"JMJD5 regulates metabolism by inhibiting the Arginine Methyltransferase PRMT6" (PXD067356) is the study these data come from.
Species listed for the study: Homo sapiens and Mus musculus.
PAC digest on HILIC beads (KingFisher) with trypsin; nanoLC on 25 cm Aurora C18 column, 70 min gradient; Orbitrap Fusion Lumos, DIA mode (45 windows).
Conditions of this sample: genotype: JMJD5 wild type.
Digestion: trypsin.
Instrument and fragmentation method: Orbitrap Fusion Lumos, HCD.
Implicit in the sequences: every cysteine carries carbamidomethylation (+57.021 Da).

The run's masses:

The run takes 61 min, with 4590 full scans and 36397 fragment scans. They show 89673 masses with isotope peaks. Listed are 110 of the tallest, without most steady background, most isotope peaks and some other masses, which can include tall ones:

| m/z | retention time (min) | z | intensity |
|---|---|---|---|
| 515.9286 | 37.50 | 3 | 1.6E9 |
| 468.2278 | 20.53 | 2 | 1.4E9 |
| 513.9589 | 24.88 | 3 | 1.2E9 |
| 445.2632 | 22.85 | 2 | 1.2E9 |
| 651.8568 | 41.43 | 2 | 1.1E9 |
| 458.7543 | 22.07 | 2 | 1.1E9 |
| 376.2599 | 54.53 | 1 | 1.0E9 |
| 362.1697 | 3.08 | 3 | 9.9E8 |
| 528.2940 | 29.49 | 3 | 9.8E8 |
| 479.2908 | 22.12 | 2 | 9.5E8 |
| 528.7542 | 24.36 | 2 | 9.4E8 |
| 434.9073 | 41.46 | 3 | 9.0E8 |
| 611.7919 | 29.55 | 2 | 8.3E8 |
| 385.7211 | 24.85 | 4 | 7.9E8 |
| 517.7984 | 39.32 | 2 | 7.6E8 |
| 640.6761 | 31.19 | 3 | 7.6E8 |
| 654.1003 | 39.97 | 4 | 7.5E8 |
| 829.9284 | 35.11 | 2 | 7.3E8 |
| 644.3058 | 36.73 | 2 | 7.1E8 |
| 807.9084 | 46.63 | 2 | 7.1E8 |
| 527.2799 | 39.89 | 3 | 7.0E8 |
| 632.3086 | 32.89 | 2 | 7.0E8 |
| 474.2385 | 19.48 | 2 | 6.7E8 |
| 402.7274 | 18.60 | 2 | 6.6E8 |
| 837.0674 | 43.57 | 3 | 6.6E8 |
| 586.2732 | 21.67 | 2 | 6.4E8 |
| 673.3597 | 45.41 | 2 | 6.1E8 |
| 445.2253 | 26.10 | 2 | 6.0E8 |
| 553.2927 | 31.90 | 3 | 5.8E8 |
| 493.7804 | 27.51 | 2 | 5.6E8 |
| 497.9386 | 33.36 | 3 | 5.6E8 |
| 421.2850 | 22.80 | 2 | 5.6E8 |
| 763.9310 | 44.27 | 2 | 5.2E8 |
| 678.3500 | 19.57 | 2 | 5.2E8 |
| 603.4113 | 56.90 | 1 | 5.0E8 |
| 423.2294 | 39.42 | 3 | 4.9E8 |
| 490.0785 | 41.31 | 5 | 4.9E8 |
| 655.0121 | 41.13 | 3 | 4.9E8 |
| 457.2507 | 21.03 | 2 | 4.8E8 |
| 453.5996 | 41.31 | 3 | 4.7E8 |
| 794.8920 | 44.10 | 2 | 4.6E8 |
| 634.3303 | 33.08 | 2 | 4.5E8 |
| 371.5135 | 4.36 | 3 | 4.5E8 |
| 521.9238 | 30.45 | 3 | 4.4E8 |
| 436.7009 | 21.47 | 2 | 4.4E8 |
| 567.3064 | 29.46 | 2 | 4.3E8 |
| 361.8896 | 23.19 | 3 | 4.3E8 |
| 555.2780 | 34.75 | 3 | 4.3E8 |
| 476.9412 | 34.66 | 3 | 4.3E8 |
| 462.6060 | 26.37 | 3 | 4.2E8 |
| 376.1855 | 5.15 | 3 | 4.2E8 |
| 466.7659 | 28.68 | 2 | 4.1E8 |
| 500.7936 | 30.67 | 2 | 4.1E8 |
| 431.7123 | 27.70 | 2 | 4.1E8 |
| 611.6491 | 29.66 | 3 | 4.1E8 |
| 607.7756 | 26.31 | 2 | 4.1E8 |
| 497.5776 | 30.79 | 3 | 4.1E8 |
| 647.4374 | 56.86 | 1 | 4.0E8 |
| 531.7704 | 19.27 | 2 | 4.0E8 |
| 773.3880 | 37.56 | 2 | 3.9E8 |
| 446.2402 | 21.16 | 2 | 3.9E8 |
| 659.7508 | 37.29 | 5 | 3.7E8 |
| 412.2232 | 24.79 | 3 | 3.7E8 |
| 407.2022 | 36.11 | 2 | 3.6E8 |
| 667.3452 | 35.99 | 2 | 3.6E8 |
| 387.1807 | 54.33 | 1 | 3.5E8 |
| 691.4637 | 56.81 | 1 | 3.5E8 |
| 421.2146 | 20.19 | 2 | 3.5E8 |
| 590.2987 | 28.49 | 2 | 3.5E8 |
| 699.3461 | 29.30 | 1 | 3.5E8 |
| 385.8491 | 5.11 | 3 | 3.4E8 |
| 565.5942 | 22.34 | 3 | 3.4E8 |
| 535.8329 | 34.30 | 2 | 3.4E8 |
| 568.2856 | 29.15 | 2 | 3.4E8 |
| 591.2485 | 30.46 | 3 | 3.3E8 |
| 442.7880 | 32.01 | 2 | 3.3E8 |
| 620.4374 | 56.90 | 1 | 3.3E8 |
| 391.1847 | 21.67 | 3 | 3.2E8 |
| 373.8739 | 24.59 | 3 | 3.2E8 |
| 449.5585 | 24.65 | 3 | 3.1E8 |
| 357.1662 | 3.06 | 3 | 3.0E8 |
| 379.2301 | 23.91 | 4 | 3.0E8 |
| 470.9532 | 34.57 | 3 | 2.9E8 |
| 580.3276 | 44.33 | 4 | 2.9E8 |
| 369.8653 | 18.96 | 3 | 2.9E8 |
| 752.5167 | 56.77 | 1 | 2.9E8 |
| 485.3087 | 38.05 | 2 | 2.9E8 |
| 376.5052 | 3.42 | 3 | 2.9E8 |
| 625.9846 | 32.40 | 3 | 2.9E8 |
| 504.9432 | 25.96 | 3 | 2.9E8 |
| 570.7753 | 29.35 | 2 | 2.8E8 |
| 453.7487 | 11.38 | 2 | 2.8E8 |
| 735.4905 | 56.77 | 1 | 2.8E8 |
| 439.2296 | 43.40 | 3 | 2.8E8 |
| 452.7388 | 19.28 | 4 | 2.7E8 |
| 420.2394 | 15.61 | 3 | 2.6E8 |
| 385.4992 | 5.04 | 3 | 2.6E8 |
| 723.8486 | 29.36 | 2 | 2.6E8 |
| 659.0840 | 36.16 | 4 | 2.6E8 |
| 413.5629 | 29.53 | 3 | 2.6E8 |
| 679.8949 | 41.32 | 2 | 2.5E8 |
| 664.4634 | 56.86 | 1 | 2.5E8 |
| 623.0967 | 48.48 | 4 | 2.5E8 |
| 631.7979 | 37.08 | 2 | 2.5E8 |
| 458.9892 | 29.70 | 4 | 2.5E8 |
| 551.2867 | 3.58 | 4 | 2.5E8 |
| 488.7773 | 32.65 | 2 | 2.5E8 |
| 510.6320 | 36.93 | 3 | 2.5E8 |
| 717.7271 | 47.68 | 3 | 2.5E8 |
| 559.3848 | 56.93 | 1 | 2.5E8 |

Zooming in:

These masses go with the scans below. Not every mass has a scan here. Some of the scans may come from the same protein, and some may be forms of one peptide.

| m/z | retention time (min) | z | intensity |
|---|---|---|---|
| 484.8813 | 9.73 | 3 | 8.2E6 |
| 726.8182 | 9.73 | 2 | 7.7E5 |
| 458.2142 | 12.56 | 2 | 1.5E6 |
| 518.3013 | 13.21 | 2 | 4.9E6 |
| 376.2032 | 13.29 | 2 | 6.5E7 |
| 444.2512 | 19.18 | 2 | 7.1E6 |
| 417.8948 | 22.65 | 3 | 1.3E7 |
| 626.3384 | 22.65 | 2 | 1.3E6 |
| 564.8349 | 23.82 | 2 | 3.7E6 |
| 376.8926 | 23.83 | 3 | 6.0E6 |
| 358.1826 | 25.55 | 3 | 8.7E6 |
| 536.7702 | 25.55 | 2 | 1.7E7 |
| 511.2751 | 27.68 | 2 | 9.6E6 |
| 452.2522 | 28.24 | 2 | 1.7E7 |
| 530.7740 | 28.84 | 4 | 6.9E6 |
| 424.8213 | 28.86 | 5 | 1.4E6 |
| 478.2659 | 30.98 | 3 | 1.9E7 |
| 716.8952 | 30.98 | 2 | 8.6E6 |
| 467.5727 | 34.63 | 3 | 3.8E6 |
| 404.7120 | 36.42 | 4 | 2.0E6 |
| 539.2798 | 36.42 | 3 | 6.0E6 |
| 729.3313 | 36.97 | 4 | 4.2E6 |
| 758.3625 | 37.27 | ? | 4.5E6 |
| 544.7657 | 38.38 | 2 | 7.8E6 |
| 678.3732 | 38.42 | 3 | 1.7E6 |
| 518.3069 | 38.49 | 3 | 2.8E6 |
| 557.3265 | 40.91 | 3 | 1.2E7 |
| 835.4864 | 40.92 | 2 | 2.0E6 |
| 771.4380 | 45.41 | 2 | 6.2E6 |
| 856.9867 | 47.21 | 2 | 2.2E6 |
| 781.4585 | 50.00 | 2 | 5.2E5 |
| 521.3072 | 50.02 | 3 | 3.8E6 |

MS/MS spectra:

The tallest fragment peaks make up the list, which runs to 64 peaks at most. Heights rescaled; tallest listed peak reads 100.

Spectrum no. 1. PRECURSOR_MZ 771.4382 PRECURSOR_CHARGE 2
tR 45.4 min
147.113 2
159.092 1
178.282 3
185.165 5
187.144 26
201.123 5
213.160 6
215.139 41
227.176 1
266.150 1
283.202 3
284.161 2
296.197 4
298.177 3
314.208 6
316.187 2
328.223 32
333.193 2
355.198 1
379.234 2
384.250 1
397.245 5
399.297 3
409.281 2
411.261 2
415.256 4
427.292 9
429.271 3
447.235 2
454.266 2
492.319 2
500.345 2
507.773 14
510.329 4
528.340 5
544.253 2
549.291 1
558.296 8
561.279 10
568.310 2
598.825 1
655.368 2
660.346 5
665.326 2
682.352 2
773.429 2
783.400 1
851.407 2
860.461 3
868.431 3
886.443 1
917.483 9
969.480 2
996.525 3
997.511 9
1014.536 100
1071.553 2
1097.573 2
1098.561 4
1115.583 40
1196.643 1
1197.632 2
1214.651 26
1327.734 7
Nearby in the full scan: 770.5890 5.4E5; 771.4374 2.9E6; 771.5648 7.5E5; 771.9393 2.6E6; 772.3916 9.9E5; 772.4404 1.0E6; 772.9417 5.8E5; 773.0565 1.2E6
Fragment assignments:
y1 147.113
y2 333.193
y3 447.235
y4 561.279
y5 660.346
y6 773.429
y7 860.461
y8 917.483
y9 1014.536
y9 2+ 507.773
y10 1115.583
y10 2+ 558.296
y11 1214.651
y12 1327.734
b2 215.139
b3 328.223
b4 427.292
b5 528.340
y4-NH3 544.253
y9-H2O 996.525
y9-NH3 997.511
y10-H2O 1097.573
y10-NH3 1098.561
y10-H2O 2+ 549.291
y11-H2O 1196.643
y11-NH3 1197.632
y11-H2O 2+ 598.825
y12-H2O 2+ 655.368
b4-H2O 409.281
b5-H2O 510.329
a2 187.144
a4 399.297
a5 500.345
internal IV-CO 185.165
internal VT 201.123
internal IV 213.160
internal LI 227.176
internal IVT-H2O 296.197
internal VTP 298.177
internal IVT 314.208
internal VTPG 355.198
internal IVTP 411.261
internal PGSLV 454.266
internal PGSLVN 568.310
immonium W 159.092
Plausible peptides: {"TLIVTPGSLVNNWK": "99%"}

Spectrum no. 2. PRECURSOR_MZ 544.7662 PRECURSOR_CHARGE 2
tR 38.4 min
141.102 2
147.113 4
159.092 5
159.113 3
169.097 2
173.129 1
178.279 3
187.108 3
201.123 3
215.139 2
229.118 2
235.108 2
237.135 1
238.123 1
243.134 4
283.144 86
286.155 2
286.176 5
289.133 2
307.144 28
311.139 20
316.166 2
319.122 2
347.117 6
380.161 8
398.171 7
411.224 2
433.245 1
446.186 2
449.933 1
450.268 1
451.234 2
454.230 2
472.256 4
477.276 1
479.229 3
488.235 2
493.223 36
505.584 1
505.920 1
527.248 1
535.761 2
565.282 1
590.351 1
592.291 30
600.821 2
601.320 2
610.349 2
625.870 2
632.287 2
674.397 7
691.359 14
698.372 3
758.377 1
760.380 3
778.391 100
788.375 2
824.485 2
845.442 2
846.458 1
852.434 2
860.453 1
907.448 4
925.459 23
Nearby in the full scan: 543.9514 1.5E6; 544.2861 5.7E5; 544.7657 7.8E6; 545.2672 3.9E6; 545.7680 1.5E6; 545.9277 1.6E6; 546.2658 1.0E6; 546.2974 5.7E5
Fragment assignments:
y1 147.113
y2 307.144
y3 493.223
y4 592.291
y5 691.359
y6 778.391
y7 925.459
b2 311.139
b3 398.171
y2-H2O 289.133
y6-H2O 760.380
y7-H2O 907.448
y7-H2O 2+ 454.230
b3-H2O 380.161
b4-H2O 479.229
a2 283.144
precursor-H2O 2+ 535.761
internal SV-CO 159.113
internal SV-H2O 169.097
internal SV 187.108
internal FS 235.108
internal VW 286.155
internal SVV 286.176
internal WC-CO 319.122
internal WC 347.117
internal FSVV 433.245
internal VWC 446.186
internal SVVW 472.256
immonium W 159.092
Plausible peptides: {"YFSVVWCK": "99%"}

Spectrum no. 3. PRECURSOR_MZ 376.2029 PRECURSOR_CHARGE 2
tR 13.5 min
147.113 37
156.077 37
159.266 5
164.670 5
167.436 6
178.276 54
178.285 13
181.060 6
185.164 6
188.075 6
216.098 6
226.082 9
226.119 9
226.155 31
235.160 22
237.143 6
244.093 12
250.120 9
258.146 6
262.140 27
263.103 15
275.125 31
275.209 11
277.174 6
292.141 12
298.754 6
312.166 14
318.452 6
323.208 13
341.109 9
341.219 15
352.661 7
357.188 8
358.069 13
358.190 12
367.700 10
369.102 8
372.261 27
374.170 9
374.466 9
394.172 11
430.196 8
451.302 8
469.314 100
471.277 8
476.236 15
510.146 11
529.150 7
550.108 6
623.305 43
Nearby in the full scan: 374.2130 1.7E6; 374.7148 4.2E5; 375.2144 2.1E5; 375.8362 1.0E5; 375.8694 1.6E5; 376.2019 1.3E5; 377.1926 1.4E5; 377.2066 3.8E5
Fragment assignments: none made
Plausible peptides: no peptide assigned

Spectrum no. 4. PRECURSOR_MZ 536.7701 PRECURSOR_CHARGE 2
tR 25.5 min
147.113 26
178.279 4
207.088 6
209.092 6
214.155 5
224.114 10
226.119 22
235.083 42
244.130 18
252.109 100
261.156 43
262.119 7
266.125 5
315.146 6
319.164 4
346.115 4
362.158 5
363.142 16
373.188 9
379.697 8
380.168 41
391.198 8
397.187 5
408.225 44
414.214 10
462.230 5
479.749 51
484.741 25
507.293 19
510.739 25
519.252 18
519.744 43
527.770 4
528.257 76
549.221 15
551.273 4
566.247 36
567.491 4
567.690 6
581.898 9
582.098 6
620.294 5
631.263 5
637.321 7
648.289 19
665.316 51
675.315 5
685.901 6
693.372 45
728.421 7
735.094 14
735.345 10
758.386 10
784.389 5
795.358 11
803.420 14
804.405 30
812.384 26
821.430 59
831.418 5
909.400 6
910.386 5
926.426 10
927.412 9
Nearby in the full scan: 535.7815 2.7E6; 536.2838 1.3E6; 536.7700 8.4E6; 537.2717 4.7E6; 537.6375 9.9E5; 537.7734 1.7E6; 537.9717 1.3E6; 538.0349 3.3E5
Fragment assignments:
y1 147.113
y2 261.156
y3 408.225
y4 507.293
y5 693.372
y6 821.430
y7 2+ 479.749
b2 252.109
b3 380.168
b4 566.247
b5 665.316
b6 812.384
b7 926.426
y2-NH3 244.130
y3-NH3 391.198
y6-NH3 804.405
b2-NH3 235.083
b3-H2O 362.158
b3-NH3 363.142
b4-NH3 549.221
b5-NH3 648.289
b6-NH3 795.358
b7-NH3 909.400
a2 224.114
a5 637.321
a6 784.389
precursor-H2O 2+ 527.770
precursor-NH3 2+ 528.257
internal FN 262.119
internal HQ 266.125
internal QW 315.146
internal QWV 414.214
internal HQWV 551.273
Plausible peptides: {"NHQWVFNK": "99%"}

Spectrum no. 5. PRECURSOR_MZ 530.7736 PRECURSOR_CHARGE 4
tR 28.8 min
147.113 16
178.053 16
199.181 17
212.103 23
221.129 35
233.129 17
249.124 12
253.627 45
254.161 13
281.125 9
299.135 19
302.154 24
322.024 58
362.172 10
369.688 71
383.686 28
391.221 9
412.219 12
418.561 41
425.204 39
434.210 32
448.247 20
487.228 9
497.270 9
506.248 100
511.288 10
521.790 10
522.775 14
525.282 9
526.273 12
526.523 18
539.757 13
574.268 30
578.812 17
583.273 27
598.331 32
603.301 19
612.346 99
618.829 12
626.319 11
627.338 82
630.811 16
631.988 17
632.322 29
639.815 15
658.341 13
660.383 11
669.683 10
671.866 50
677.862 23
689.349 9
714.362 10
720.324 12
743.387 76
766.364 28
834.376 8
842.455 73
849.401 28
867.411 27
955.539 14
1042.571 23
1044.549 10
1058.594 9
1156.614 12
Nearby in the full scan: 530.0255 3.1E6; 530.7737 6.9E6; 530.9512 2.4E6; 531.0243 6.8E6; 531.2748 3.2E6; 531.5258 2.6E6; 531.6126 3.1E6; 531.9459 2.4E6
Fragment assignments:
y1 147.113
y5 612.346
y6 743.387
y7 842.455
y8 955.539
y9 1042.571
y9 2+ 521.790
y10 1156.614
y10 2+ 578.812
y11 2+ 627.338
y11 3+ 418.561
y12 2+ 677.862
b2 254.161
b3 391.221
b4 506.248
b4 2+ 253.627
b5 603.301
b5 2+ 302.154
b6 766.364
b6 2+ 383.686
b7 867.411
b7 2+ 434.210
b9 2+ 539.757
b10 2+ 583.273
b11 2+ 639.815
b12 2+ 689.349
y11-NH3 2+ 618.829
b7-H2O 849.401
b7-H2O 2+ 425.204
b10-H2O 2+ 574.268
b11-H2O 2+ 630.811
precursor-H2O 4+ 526.273
internal PN 212.103
internal PNS-H2O 281.125
internal PNS 299.135
internal PYT 362.172
internal PNSL 412.219
internal PNSLV 511.288
precursor-H2O 4+ isotope 526.523
Plausible peptides: {"PRHDPYTPNSLVMPRPDK": "99%"}

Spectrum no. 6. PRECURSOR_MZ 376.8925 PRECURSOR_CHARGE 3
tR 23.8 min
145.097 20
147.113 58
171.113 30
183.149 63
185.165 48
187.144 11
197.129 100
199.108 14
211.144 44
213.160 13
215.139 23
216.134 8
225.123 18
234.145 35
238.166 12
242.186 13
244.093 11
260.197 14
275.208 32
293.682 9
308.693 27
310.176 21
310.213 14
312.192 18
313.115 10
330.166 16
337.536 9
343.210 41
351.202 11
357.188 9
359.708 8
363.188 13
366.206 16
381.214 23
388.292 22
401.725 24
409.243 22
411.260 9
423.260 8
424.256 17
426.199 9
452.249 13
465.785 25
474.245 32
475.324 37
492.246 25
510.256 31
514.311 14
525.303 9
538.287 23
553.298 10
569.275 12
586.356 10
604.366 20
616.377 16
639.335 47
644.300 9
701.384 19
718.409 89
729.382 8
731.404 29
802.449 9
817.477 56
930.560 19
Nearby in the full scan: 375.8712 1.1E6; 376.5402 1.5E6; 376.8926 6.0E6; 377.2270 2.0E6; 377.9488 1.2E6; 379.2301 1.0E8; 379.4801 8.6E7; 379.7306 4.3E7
Fragment assignments:
y1 147.113
y2 275.208
y3 388.292
y4 475.324
y4 2+ 238.166
y5 604.366
y6 718.409
y6 2+ 359.708
y7 817.477
y7 2+ 409.243
y8 930.560
y8 2+ 465.785
y9 2+ 514.311
y9 3+ 343.210
b2 199.108
b3 312.192
b4 411.260
b5 525.303
y5-H2O 586.356
y5-H2O 2+ 293.682
y6-NH3 701.384
a2 171.113
internal PLV 310.213
internal ESL 330.166
internal PLVN 424.256
internal PLVNE 553.298
Plausible peptides: {"TPLVNESLKK": "99%"}

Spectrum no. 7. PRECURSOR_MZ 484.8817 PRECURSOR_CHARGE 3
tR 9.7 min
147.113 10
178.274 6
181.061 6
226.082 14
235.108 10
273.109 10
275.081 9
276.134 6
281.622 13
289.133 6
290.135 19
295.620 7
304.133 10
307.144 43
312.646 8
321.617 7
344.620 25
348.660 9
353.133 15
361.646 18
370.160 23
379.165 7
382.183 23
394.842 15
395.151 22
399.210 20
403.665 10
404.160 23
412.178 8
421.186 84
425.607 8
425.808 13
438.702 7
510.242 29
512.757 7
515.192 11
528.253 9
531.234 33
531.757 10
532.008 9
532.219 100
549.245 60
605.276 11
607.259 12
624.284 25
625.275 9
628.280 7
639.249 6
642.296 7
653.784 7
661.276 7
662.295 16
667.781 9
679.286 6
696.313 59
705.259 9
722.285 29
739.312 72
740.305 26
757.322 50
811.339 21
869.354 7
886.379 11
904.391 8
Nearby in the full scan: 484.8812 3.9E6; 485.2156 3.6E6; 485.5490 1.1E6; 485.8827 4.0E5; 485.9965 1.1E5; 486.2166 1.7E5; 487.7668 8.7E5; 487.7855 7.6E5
Fragment assignments:
y1 147.113
y2 307.144
y3 421.186
y4 549.245
y5 696.313
y5 2+ 348.660
y6 811.339
y9 2+ 605.276
y10 2+ 662.295
b4 528.253
b5 642.296
b6 757.322
b6 2+ 379.165
b7 904.391
y2-H2O 289.133
y3-NH3 404.160
y4-H2O 531.234
y4-NH3 532.219
y5-NH3 679.286
y10-NH3 2+ 653.784
b2-H2O 226.082
b3-H2O 382.183
b4-H2O 510.242
b5-H2O 624.284
b5-H2O 2+ 312.646
b6-H2O 739.312
b6-H2O 2+ 370.160
b7-H2O 886.379
internal NC 275.081
internal FQ 276.134
internal NRQ 399.210
Plausible peptides: {"ENRQNDFQNCK": "99%"}

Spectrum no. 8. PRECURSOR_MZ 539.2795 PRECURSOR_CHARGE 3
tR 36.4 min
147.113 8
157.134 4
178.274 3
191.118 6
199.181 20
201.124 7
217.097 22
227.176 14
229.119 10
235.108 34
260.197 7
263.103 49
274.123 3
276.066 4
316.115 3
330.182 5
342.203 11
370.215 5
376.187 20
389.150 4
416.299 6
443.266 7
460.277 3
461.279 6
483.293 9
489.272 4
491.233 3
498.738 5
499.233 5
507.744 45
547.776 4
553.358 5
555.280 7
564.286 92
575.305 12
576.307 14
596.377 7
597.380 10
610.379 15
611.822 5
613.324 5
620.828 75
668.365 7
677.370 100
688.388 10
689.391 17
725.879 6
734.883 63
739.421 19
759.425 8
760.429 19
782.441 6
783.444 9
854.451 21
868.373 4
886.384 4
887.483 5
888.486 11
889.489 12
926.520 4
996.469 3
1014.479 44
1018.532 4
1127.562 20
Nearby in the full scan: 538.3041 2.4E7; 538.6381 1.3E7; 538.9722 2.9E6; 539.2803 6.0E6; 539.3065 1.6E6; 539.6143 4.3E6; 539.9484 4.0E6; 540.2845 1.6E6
Fragment assignments:
y1 147.113
y2 260.197
y3 416.299
y4 553.358
y5 610.379
y6 739.421
y6 2+ 370.215
y7 854.451
y8 1014.479
y8 2+ 507.744
y9 1127.562
y9 2+ 564.286
y10 2+ 620.828
y11 2+ 677.370
y12 2+ 734.883
b2 263.103
b3 376.187
b4 489.272
y8-H2O 996.469
y8-H2O 2+ 498.738
y8-NH3 2+ 499.233
y9-H2O 2+ 555.280
y10-H2O 2+ 611.822
y11-H2O 2+ 668.365
y12-H2O 2+ 725.879
a2 235.108
a4 461.279
internal LL-CO 199.181
internal DL-CO 201.124
internal LL 227.176
internal DL 229.119
internal IC 274.123
internal CD 276.066
internal DLL 342.203
internal ICD 389.150
Plausible peptides: {"FDLLICDEGHRLK": "99%"}
Likely co-fragmented peptide: SGKPILEGAALDEALK, 3+, precursor 537.97. Ions: y4 460.277, b5 483.293, y5 575.305, b6 596.377, y6 688.388, y7 759.425, b8 782.441, y9 887.483

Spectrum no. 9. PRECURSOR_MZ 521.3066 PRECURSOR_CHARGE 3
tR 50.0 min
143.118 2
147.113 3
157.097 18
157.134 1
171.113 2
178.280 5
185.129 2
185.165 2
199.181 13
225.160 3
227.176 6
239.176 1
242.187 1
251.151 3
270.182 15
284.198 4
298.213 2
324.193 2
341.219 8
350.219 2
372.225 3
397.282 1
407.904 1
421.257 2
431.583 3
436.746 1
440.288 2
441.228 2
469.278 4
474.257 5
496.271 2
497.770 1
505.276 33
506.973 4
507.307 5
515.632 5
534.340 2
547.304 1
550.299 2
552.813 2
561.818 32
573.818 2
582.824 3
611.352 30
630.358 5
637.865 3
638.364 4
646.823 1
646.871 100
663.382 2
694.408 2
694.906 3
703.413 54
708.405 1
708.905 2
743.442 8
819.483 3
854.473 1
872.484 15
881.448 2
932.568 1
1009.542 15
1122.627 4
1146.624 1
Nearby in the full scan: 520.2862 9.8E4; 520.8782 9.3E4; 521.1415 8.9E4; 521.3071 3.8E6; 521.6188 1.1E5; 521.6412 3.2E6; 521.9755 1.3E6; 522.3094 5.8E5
Fragment assignments:
y1 147.113
y4 474.257
y5 630.358
y6 743.442
y6 2+ 372.225
y7 872.484
y7 2+ 436.746
y8 1009.542
y8 2+ 505.276
y9 1122.627
y9 2+ 561.818
y10 2+ 611.352
y10 3+ 407.904
y11 2+ 646.871
y11 3+ 431.583
y12 2+ 703.413
y12 3+ 469.278
b1 157.097
b2 270.182
b3 341.219
b4 440.288
b12 2+ 708.405
y7-H2O 854.473
y8-H2O 2+ 496.271
y9-H2O 2+ 552.813
y11-H2O 2+ 637.865
y12-H2O 2+ 694.408
y12-NH3 2+ 694.906
a2 242.187
precursor-NH3 3+ 515.632
internal AV-CO 143.118
internal LA-CO 157.134
internal AV 171.113
internal LA 185.129
internal IH 251.151
internal LAV 284.198
internal VIH 350.219
internal LAVI 397.282
internal AVIH 421.257
y11-H2O 2+ isotope 638.364
b12 2+ isotope 708.905
Plausible peptides: {"[+43.0058]-LLAVIHELRPTEK": "85%", "anything else": "15%"}

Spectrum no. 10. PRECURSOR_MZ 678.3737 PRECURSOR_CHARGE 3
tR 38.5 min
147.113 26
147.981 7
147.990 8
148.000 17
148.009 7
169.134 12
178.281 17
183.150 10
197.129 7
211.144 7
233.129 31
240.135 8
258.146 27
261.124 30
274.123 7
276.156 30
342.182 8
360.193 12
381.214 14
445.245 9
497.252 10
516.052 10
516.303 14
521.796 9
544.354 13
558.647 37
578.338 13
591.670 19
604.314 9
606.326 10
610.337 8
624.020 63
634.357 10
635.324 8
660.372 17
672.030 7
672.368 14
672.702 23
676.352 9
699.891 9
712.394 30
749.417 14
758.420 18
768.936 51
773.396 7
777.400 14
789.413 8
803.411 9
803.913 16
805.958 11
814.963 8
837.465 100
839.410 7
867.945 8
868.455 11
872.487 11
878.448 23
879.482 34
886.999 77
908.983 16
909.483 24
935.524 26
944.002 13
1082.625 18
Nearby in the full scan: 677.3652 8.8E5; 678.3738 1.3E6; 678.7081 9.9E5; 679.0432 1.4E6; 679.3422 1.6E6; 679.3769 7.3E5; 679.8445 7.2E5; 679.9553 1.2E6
Fragment assignments:
y1 147.113
y2 276.156
y6 676.352
y7 777.400
y8 878.448
y12 2+ 712.394
y13 2+ 768.936
y14 2+ 837.465
y14 3+ 558.647
y15 2+ 886.999
y15 3+ 591.670
y16 2+ 935.524
y16 3+ 624.020
b2 261.124
b3 360.193
b4 497.252
b5 610.337
b6 773.396
b8 2+ 521.796
b9 2+ 578.338
b13 2+ 758.420
b14 2+ 814.963
b15 2+ 879.482
b16 2+ 944.002
y2-H2O 258.146
b3-H2O 342.182
b13-H2O 2+ 749.417
b14-H2O 2+ 805.958
a2 233.129
precursor-H2O 3+ 672.368
precursor-NH3 3+ 672.702
internal PV-CO 169.134
internal PV 197.129
Plausible peptides: {"YPVHIYRLLTTGTIEEK": "99%"}

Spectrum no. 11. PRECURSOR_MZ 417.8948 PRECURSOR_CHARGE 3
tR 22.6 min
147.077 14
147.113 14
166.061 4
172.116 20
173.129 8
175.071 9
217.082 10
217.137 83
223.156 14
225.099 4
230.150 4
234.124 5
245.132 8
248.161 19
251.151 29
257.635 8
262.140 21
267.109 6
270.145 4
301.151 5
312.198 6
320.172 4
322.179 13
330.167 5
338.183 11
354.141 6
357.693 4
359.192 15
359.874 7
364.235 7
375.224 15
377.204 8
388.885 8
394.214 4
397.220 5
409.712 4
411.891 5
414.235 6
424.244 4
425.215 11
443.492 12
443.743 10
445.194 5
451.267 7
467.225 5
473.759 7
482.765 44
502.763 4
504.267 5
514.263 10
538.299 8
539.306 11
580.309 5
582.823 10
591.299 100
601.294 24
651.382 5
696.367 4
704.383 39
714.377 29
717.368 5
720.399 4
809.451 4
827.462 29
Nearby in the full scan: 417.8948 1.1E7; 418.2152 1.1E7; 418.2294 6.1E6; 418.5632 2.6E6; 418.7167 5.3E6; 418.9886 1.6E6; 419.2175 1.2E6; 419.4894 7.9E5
Fragment assignments:
y1 147.113
y2 248.161
y3 377.204
y4 514.263
y4 2+ 257.635
y5 601.294
y5 2+ 301.151
y6 714.377
y6 2+ 357.693
y7 827.462
y7 2+ 414.235
y8 2+ 482.765
y8 3+ 322.179
y9 2+ 539.306
y9 3+ 359.874
y10 2+ 582.823
y10 3+ 388.885
b2 175.071
b4 425.215
b5 538.299
b6 651.382
b9 2+ 502.763
y2-H2O 230.150
y3-H2O 359.192
y6-H2O 696.367
y7-H2O 809.451
y8-H2O 2+ 473.759
b3-H2O 270.145
b7-H2O 720.399
a2 147.077
a4 397.220
precursor-H2O 3+ 411.891
internal SLH-H2O 320.172
internal SLH 338.183
internal SHE 354.141
internal LHL 364.235
internal SLHL 451.267
internal LSHE 467.225
Plausible peptides: {"SSLHLLSHETK": "99%"}

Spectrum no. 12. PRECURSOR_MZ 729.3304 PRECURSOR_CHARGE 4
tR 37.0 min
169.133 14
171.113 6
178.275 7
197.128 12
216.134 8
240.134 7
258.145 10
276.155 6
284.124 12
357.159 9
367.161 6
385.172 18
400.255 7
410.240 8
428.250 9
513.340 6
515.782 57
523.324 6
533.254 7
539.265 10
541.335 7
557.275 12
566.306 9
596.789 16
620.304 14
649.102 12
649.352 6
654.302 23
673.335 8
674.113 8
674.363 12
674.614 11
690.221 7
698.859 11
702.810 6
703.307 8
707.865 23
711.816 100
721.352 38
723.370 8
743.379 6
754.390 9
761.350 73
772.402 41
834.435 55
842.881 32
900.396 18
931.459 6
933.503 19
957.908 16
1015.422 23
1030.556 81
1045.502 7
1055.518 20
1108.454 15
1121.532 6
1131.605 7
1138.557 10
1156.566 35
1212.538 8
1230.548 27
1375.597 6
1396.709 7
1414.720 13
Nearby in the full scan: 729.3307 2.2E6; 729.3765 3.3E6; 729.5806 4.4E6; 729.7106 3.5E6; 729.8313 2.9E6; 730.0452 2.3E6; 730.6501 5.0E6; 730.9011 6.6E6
Fragment assignments:
y2 276.155
y6 743.379
y8 931.459
y9 1045.502
y10 2+ 596.789
y11 2+ 654.302
y12 2+ 711.816
y13 2+ 761.350
y14 2+ 842.881
y15 2+ 900.396
y16 2+ 957.908
y17 2+ 1015.422
y19 2+ 1108.454
b2 171.113
b3 258.145
b5 428.250
b6 541.335
b13 1230.548
y12-H2O 2+ 702.810
y12-NH3 2+ 703.307
b3-H2O 240.134
b5-H2O 410.240
b6-H2O 523.324
b13-H2O 1212.538
b14-H2O 1375.597
a5 400.255
a6 513.340
Plausible peptides: {"IGSLGLGTGEDDDYVDDFNSTSHRSEK": "99%"}
Likely co-fragmented peptide: SKPMQTVPGETPVLTSAWEK, 3+, precursor 729.38. Ions: b2 216.134, y5 620.304, b6 673.335, y6 721.352, b7 772.402, y7 834.435, y8 933.503, y9 1030.556, b10 1055.518, y10 1131.605, b11 1156.566, y13 1414.720

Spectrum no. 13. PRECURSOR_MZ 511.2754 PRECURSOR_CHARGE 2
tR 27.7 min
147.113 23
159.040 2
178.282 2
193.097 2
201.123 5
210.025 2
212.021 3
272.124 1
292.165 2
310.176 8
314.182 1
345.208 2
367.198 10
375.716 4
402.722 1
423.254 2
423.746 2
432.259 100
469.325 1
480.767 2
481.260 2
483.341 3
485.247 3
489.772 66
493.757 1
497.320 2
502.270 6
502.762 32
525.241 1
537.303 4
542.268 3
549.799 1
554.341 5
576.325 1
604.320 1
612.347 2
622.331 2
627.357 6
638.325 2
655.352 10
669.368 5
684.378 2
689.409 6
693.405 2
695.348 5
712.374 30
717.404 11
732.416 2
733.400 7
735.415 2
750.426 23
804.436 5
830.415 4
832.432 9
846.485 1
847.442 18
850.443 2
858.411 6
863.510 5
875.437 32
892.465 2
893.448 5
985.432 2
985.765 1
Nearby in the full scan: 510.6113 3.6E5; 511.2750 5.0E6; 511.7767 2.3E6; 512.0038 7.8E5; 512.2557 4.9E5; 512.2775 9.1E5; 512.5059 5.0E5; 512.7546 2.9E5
Fragment assignments:
y1 147.113
y2 310.176
y3 367.198
y5 537.303
y6 693.405
y7 750.426
y7 2+ 375.716
y8 863.510
y8 2+ 432.259
b1 159.040
b2 272.124
b4 485.247
b5 542.268
b6 655.352
b7 712.374
b8 875.437
y2-H2O 292.165
y7-NH3 733.400
y8-NH3 846.485
y8-NH3 2+ 423.746
b5-NH3 525.241
b6-NH3 638.325
b7-NH3 695.348
b8-NH3 858.411
a6 627.357
a7 684.378
a8 847.442
precursor-H2O 2+ 502.270
precursor-NH3 2+ 502.762
Plausible peptides: {"[+43.0058]-DIGRGIGYK": "90%"}

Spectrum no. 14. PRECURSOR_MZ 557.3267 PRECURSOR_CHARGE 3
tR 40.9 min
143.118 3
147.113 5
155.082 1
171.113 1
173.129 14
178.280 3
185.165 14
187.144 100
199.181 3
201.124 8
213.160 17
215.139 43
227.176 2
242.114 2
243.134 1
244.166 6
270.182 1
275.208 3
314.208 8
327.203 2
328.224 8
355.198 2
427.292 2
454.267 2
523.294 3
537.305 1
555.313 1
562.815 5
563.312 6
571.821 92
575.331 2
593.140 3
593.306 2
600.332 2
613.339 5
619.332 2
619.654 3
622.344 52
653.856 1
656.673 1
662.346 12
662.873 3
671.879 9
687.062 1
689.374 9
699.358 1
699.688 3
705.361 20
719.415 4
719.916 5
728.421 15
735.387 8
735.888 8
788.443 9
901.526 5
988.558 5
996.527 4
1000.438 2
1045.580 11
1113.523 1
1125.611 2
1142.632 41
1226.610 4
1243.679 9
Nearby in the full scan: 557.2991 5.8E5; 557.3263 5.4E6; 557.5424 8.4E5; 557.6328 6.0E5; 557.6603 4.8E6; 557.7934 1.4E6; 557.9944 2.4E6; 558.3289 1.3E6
Against scan 1, the neutral mass is about 128.10 Da heavier. The peaks in common include scan 1's b2, b3, b4 and y1. Shifted by that mass: scan 1's y3 to 575.331 (y4 here), y4 to 689.374 (y5 here), y5 to 788.443 (y6 here), y6 to 901.526 (y7 here), y7 to 988.558 (y8 here).
Fragment assignments:
y1 147.113
y2 275.208
y4 575.331
y5 689.374
y6 788.443
y7 901.526
y8 988.558
y9 1045.580
y9 2+ 523.294
y10 1142.632
y10 2+ 571.821
y11 1243.679
y11 2+ 622.344
y12 2+ 671.879
y13 2+ 728.421
b2 215.139
b3 328.224
b4 427.292
y10-NH3 1125.611
y10-H2O 2+ 562.815
y10-NH3 2+ 563.312
y11-H2O 2+ 613.339
y12-H2O 2+ 662.873
y13-H2O 2+ 719.415
a2 187.144
internal PG 155.082
internal VT-CO 173.129
internal IV-CO 185.165
internal LI-CO 199.181
internal VT 201.124
internal IV 213.160
internal LI 227.176
internal PGS 242.114
internal IVT 314.208
internal LVN 327.203
internal VTPG 355.198
internal PGSLV 454.267
y13-H2O 2+ isotope 719.916
Plausible peptides: {"TLIVTPGSLVNNWKK": "99%"}

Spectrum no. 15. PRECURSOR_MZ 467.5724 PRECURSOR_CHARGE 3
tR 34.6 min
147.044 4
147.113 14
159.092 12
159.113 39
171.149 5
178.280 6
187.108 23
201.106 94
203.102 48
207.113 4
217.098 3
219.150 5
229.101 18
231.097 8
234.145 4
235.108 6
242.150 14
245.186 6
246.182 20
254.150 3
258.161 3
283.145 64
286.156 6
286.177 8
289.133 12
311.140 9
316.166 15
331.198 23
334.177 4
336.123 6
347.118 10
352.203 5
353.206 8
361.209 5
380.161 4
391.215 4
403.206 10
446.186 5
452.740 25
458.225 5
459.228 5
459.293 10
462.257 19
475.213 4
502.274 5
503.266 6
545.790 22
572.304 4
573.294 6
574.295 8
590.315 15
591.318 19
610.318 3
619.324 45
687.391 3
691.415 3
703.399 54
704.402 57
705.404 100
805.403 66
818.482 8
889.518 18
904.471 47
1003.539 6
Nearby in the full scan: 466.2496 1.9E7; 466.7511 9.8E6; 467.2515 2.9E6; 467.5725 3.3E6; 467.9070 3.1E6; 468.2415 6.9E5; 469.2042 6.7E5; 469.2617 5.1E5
Compared with scan 2, this peptide measures about 312.18 Da heavier. The peaks in common include scan 2's b2 and y1. Shifted by that mass: that scan's y2 to 619.324 (y5 here), y3 to 805.403 (y6 here), y4 to 904.471 (y7 here), y5 to 1003.539 (y8 here).
Fragment assignments:
y1 147.113
y2 234.145
y3 331.198
y4 459.293
y5 619.324
y6 805.403
y6 2+ 403.206
y7 904.471
y7 2+ 452.740
y8 1003.539
y8 2+ 502.274
y9 2+ 545.790
b2 311.140
y10-H2O 2+ 610.318
b3-H2O 380.161
a2 283.145
internal SVV 286.177
internal FSV-H2O 316.166
internal FSV 334.177
internal VWC 446.186
internal WCK 475.213
immonium W 159.092
Plausible peptides: {"YFSVVWCKPSK": "99%"}

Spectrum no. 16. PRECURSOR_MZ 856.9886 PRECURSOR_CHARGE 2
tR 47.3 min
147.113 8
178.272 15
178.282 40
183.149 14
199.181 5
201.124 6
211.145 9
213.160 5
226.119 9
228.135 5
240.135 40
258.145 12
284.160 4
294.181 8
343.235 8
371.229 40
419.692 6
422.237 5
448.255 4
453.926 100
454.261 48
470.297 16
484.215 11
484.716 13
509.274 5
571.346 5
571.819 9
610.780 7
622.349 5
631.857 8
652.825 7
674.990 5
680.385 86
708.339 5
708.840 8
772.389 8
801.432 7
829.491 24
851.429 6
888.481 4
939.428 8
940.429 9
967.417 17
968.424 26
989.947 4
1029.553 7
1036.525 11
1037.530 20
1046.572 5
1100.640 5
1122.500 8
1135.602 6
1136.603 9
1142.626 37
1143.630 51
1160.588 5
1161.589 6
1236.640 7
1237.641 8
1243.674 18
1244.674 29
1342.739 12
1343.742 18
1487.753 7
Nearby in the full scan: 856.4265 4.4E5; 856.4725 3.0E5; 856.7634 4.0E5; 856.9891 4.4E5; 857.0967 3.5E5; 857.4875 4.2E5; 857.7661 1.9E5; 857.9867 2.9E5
Fragment assignments:
y1 147.113
y10 1142.626
y10 2+ 571.819
y11 1243.674
y11 2+ 622.349
y12 1342.739
b2 258.145
b3 371.229
b4 470.297
b5 571.346
b2-H2O 240.135
a3 343.235
y10 isotope 1143.630
y12 isotope 1343.742
Plausible peptides: {"[+43.0058]-TLIVTPGSLVNNWKK": "40%", "anything else": "60%"}

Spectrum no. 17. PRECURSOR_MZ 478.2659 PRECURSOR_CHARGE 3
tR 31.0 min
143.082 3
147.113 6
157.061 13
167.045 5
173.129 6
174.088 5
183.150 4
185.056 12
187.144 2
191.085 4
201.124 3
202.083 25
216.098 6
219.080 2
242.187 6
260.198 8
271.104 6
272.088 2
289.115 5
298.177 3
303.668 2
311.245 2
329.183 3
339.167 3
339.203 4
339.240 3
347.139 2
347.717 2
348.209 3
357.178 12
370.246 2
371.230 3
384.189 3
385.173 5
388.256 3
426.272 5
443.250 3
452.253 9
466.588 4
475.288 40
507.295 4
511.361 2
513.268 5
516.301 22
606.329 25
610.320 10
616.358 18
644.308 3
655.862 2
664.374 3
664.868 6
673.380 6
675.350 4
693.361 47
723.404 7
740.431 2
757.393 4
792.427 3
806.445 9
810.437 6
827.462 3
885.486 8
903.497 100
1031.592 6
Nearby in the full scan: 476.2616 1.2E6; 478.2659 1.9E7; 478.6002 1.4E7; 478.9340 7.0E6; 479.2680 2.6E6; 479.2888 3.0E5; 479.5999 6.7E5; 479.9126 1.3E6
Fragment assignments:
y1 147.113
y2 260.198
y3 388.256
y4 475.288
y5 606.329
y5 2+ 303.668
y6 693.361
y7 806.445
y8 903.497
y8 2+ 452.253
y9 1031.592
y9 2+ 516.301
y11 2+ 616.358
y12 2+ 673.380
b2 202.083
b3 289.115
b7 740.431
b8 827.462
y2-H2O 242.187
y3-H2O 370.246
y3-NH3 371.230
y6-H2O 675.350
y8-H2O 885.486
y8-H2O 2+ 443.250
y9-H2O 2+ 507.295
y12-H2O 2+ 664.374
y12-NH3 2+ 664.868
b2-NH3 185.056
b3-H2O 271.104
b3-NH3 272.088
b4-H2O 384.189
b4-NH3 385.173
b5-NH3 513.268
b6-NH3 610.320
b7-NH3 723.404
b8-NH3 810.437
a2 174.088
internal SL-CO 173.129
internal SM-CO 191.085
internal SL 201.124
internal SQ 216.098
internal SM 219.080
internal PLS 298.177
internal SQL 329.183
internal LKP 339.240
internal MSQ 347.139
internal SLKP 426.272
internal PLSMSQ 644.308
Plausible peptides: {"SNSLKPLSMSQLK": "99%"}

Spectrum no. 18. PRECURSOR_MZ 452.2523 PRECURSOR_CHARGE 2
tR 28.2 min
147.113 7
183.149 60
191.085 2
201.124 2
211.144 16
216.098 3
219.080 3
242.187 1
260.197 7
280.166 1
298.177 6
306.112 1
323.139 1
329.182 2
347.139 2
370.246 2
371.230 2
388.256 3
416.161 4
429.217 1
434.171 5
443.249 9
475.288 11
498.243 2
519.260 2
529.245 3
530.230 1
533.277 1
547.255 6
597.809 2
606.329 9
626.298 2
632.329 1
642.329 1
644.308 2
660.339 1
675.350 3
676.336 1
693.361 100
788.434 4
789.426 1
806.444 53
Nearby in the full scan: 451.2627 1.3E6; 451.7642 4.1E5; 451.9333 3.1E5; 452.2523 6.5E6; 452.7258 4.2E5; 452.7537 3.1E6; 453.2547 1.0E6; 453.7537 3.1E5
Compared with scan 17, this peptide measures about 529.29 Da lighter. The peaks in common include that scan's y1, y2, y3, y4, y5, y6 and y7. Moved by the same mass: that scan's b7 to 211.144 (b2 here), b8 to 298.177 (b3 here).
Fragment assignments:
y1 147.113
y2 260.197
y3 388.256
y4 475.288
y5 606.329
y6 693.361
y7 806.444
b2 211.144
b3 298.177
b4 429.217
b6 644.308
y2-H2O 242.187
y3-H2O 370.246
y3-NH3 371.230
y6-H2O 675.350
y6-NH3 676.336
y7-H2O 788.434
y7-NH3 789.426
b3-H2O 280.166
b5-H2O 498.243
b6-H2O 626.298
a2 183.149
precursor-H2O 2+ 443.249
internal SM-CO 191.085
internal LS 201.124
internal SQ 216.098
internal SM 219.080
internal SMS 306.112
internal SQL 329.182
internal MSQ 347.139
internal SMSQ 434.171
Plausible peptides: {"PLSMSQLK": "99%"}

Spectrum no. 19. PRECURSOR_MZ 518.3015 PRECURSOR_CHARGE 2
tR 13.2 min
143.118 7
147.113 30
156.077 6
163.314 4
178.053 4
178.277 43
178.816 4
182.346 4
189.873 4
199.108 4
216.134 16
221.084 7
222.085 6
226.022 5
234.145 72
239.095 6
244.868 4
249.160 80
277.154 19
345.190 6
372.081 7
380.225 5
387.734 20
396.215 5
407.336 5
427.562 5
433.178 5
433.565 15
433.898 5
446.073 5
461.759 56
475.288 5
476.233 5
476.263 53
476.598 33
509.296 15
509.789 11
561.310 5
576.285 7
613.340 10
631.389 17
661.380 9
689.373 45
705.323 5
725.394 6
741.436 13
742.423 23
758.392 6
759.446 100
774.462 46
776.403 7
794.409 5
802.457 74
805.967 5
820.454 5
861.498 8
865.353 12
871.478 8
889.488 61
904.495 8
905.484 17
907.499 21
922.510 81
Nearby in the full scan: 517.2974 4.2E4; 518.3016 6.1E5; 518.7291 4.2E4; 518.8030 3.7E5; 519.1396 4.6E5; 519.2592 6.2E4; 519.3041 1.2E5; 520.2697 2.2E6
Fragment assignments:
y1 147.113
y2 234.145
y4 475.288
y5 631.389
y6 759.446
y6 2+ 380.225
y7 922.510
y7 2+ 461.759
b2 277.154
b4 561.310
b5 689.373
b5 2+ 345.190
b6 802.457
b7 889.488
y2-H2O 216.134
y6-H2O 741.436
y6-NH3 742.423
y7-H2O 904.495
y7-NH3 905.484
b7-H2O 871.478
a2 249.160
a5 661.380
a6 774.462
a7 861.498
precursor-H2O 2+ 509.296
precursor-NH3 2+ 509.789
internal YQRQ 576.285
Plausible peptides: {"IYQRQISK": "99%"}

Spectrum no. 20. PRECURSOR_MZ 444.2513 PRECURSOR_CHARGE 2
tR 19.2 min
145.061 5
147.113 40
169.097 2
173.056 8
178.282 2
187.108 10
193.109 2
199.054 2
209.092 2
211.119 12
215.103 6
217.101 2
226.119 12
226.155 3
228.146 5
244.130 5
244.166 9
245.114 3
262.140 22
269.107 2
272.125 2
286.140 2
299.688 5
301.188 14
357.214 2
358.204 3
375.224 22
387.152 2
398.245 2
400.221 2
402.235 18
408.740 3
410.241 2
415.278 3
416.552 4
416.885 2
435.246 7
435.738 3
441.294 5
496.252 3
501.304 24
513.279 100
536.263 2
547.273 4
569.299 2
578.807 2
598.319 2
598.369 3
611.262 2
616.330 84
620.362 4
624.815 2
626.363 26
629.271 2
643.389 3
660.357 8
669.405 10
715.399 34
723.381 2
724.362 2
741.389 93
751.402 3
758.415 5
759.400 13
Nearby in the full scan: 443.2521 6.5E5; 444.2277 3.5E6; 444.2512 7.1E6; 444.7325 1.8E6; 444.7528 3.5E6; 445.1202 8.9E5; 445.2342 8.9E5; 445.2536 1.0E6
Fragment assignments:
y1 147.113
y2 262.140
y3 375.224
y5 547.273
y6 660.357
b2 228.146
b5 513.279
b6 626.363
b7 741.389
y2-H2O 244.130
y2-NH3 245.114
y3-H2O 357.214
y7-NH3 2+ 400.221
b2-NH3 211.119
b5-NH3 496.252
b7-H2O 723.381
b7-NH3 724.362
a6 598.369
precursor-H2O 2+ 435.246
precursor-NH3 2+ 435.738
internal GD-CO 145.061
internal GD 173.056
internal IGD 286.140
Plausible peptides: {"ARIGDLDK": "99%"}

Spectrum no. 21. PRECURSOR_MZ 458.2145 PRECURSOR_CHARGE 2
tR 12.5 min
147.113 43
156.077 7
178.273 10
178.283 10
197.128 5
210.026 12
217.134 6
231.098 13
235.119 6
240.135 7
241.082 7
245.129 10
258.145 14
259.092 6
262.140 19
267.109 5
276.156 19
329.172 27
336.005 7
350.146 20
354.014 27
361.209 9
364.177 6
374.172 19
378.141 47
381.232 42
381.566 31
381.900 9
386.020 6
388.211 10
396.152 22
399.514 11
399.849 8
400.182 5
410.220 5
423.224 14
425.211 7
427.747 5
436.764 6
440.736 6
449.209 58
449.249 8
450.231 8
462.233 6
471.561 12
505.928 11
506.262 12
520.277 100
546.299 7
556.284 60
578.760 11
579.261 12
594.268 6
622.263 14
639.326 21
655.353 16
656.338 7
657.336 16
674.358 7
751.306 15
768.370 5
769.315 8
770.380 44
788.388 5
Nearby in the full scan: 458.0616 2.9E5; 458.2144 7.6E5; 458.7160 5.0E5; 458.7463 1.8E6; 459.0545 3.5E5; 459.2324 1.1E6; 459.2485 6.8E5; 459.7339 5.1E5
Fragment assignments:
y1 147.113
y2 276.156
y3 423.224
y4 520.277
y5 657.336
y5 2+ 329.172
b2 259.092
b3 396.152
b6 769.315
y2-H2O 258.145
y5-H2O 639.326
y6-H2O 768.370
b2-H2O 241.082
b3-H2O 378.141
b5-H2O 622.263
b6-H2O 751.306
a2 231.098
precursor-H2O 2+ 449.209
internal PF-CO 217.134
internal HP 235.119
internal PF 245.129
internal EH 267.109
internal PFE 374.172
Plausible peptides: {"EEHPFEK": "99%"}
Likely co-fragmented peptide: RNGIDVDK, 2+, precursor 458.75. Ions: y2 262.140, y3 361.209, b5 556.284, b6 655.353, b7 770.380

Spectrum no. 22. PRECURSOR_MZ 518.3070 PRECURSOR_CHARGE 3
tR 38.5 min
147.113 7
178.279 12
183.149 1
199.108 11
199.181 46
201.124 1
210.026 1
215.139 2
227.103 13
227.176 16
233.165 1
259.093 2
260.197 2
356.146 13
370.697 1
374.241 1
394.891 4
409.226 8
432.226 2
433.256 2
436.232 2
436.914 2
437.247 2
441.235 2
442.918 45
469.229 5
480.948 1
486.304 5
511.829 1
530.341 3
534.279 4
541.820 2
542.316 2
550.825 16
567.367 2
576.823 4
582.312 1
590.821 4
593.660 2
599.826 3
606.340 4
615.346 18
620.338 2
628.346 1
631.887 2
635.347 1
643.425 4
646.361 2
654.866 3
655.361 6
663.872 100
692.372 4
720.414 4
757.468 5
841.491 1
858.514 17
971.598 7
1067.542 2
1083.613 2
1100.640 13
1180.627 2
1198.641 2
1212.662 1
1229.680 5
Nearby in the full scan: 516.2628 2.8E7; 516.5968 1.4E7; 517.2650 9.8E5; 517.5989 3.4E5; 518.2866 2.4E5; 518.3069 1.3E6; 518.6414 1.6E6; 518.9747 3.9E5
Fragment assignments:
y1 147.113
y2 260.197
y3 374.241
y4 530.341
y5 643.425
y6 757.468
y7 858.514
y8 971.598
y8 2+ 486.304
y9 1100.640
y9 2+ 550.825
y10 1229.680
y10 2+ 615.346
y11 2+ 663.872
y11 3+ 442.918
y12 2+ 720.414
b2 227.176
b5 582.312
y7-NH3 841.491
y9-NH3 1083.613
y9-H2O 2+ 541.820
y9-NH3 2+ 542.316
y10-NH3 1212.662
y10-H2O 2+ 606.340
y11-H2O 2+ 654.866
y11-NH3 2+ 655.361
a2 199.181
internal PE-CO 199.108
internal IT 215.139
internal PE 227.103
internal EE 259.093
internal PEE 356.146
internal LPEE 469.229
Plausible peptides: {"ILPEEITNLRNLK": "99%"}

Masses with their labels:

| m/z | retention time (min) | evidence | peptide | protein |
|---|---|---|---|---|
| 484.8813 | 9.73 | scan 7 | ENRQNDFQNCK | RAD54B |
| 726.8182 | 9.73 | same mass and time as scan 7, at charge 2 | ENRQNDFQNCK | RAD54B |
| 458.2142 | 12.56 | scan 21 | EEHPFEK | GABARAP |
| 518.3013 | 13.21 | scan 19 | IYQRQISK | RAD54B |
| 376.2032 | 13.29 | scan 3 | unassigned | - |
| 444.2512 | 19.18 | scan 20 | ARIGDLDK | GABARAP |
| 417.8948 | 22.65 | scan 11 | SSLHLLSHETK | CEP43 |
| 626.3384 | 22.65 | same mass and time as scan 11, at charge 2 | SSLHLLSHETK | CEP43 |
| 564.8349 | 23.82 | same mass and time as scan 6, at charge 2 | TPLVNESLKK | CEP43 |
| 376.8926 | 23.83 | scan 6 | TPLVNESLKK | CEP43 |
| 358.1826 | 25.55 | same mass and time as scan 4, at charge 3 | NHQWVFNK | RAD54B |
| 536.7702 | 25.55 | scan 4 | NHQWVFNK | RAD54B |
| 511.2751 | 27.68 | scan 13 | [+43.0058]-DIGRGIGYK | RAD54B |
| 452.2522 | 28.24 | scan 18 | PLSMSQLK | RAD54B |
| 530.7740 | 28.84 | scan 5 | PRHDPYTPNSLVMPRPDK | RAD54B |
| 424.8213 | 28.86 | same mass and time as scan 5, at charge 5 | PRHDPYTPNSLVMPRPDK | RAD54B |
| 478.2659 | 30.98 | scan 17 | SNSLKPLSMSQLK | RAD54B |
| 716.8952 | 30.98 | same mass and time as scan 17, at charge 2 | SNSLKPLSMSQLK | RAD54B |
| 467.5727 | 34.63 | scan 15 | YFSVVWCKPSK | RAD54B |
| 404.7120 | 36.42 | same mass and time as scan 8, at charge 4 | FDLLICDEGHRLK | RAD54B |
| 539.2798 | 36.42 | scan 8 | FDLLICDEGHRLK | RAD54B |
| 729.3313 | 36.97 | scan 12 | IGSLGLGTGEDDDYVDDFNSTSHRSEK | CEP43 |
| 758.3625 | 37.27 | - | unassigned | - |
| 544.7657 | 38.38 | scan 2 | YFSVVWCK | RAD54B |
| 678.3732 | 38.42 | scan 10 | YPVHIYRLLTTGTIEEK | RAD54B |
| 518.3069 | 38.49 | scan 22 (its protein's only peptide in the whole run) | ILPEEITNLRNLK | LRRC40 (rests on one peptide) |
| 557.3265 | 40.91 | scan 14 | TLIVTPGSLVNNWKK | RAD54B |
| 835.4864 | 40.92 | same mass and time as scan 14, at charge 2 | TLIVTPGSLVNNWKK | RAD54B |
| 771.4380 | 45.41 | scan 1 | TLIVTPGSLVNNWK | RAD54B |
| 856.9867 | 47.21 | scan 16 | [+43.0058]-TLIVTPGSLVNNWKK (only a guess) | RAD54B, if the peptide is right |
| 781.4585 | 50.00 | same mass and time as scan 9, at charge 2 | [+43.0058]-LLAVIHELRPTEK | RAD54B |
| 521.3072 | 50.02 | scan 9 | [+43.0058]-LLAVIHELRPTEK | RAD54B |

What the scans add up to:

- Scans 1, 2, 4, 5, 7, 8, 9, 10, 13, 14, 15, 17, 18 and 19: 14 peptides of DNA repair and recombination protein RAD54B (RAD54B, Q9Y620). These scans cover residues 125-135, 163-171, 242-278, 358-372, 425-437, 650-662, 761-785 and 860-872 of its 910 residues. Scan 16 may belong here too.
- Scans 6, 11 and 12: 3 peptides of Centrosomal protein 43 (CEP43, O95684). These scans cover residues 55-64, 215-225 and 324-350 of its 399 residues.
- Scans 20 and 21: 2 peptides of Gamma-aminobutyric acid receptor-associated protein (GABARAP, O95166). These scans cover residues 7-13 and 39-46 of its 117 residues.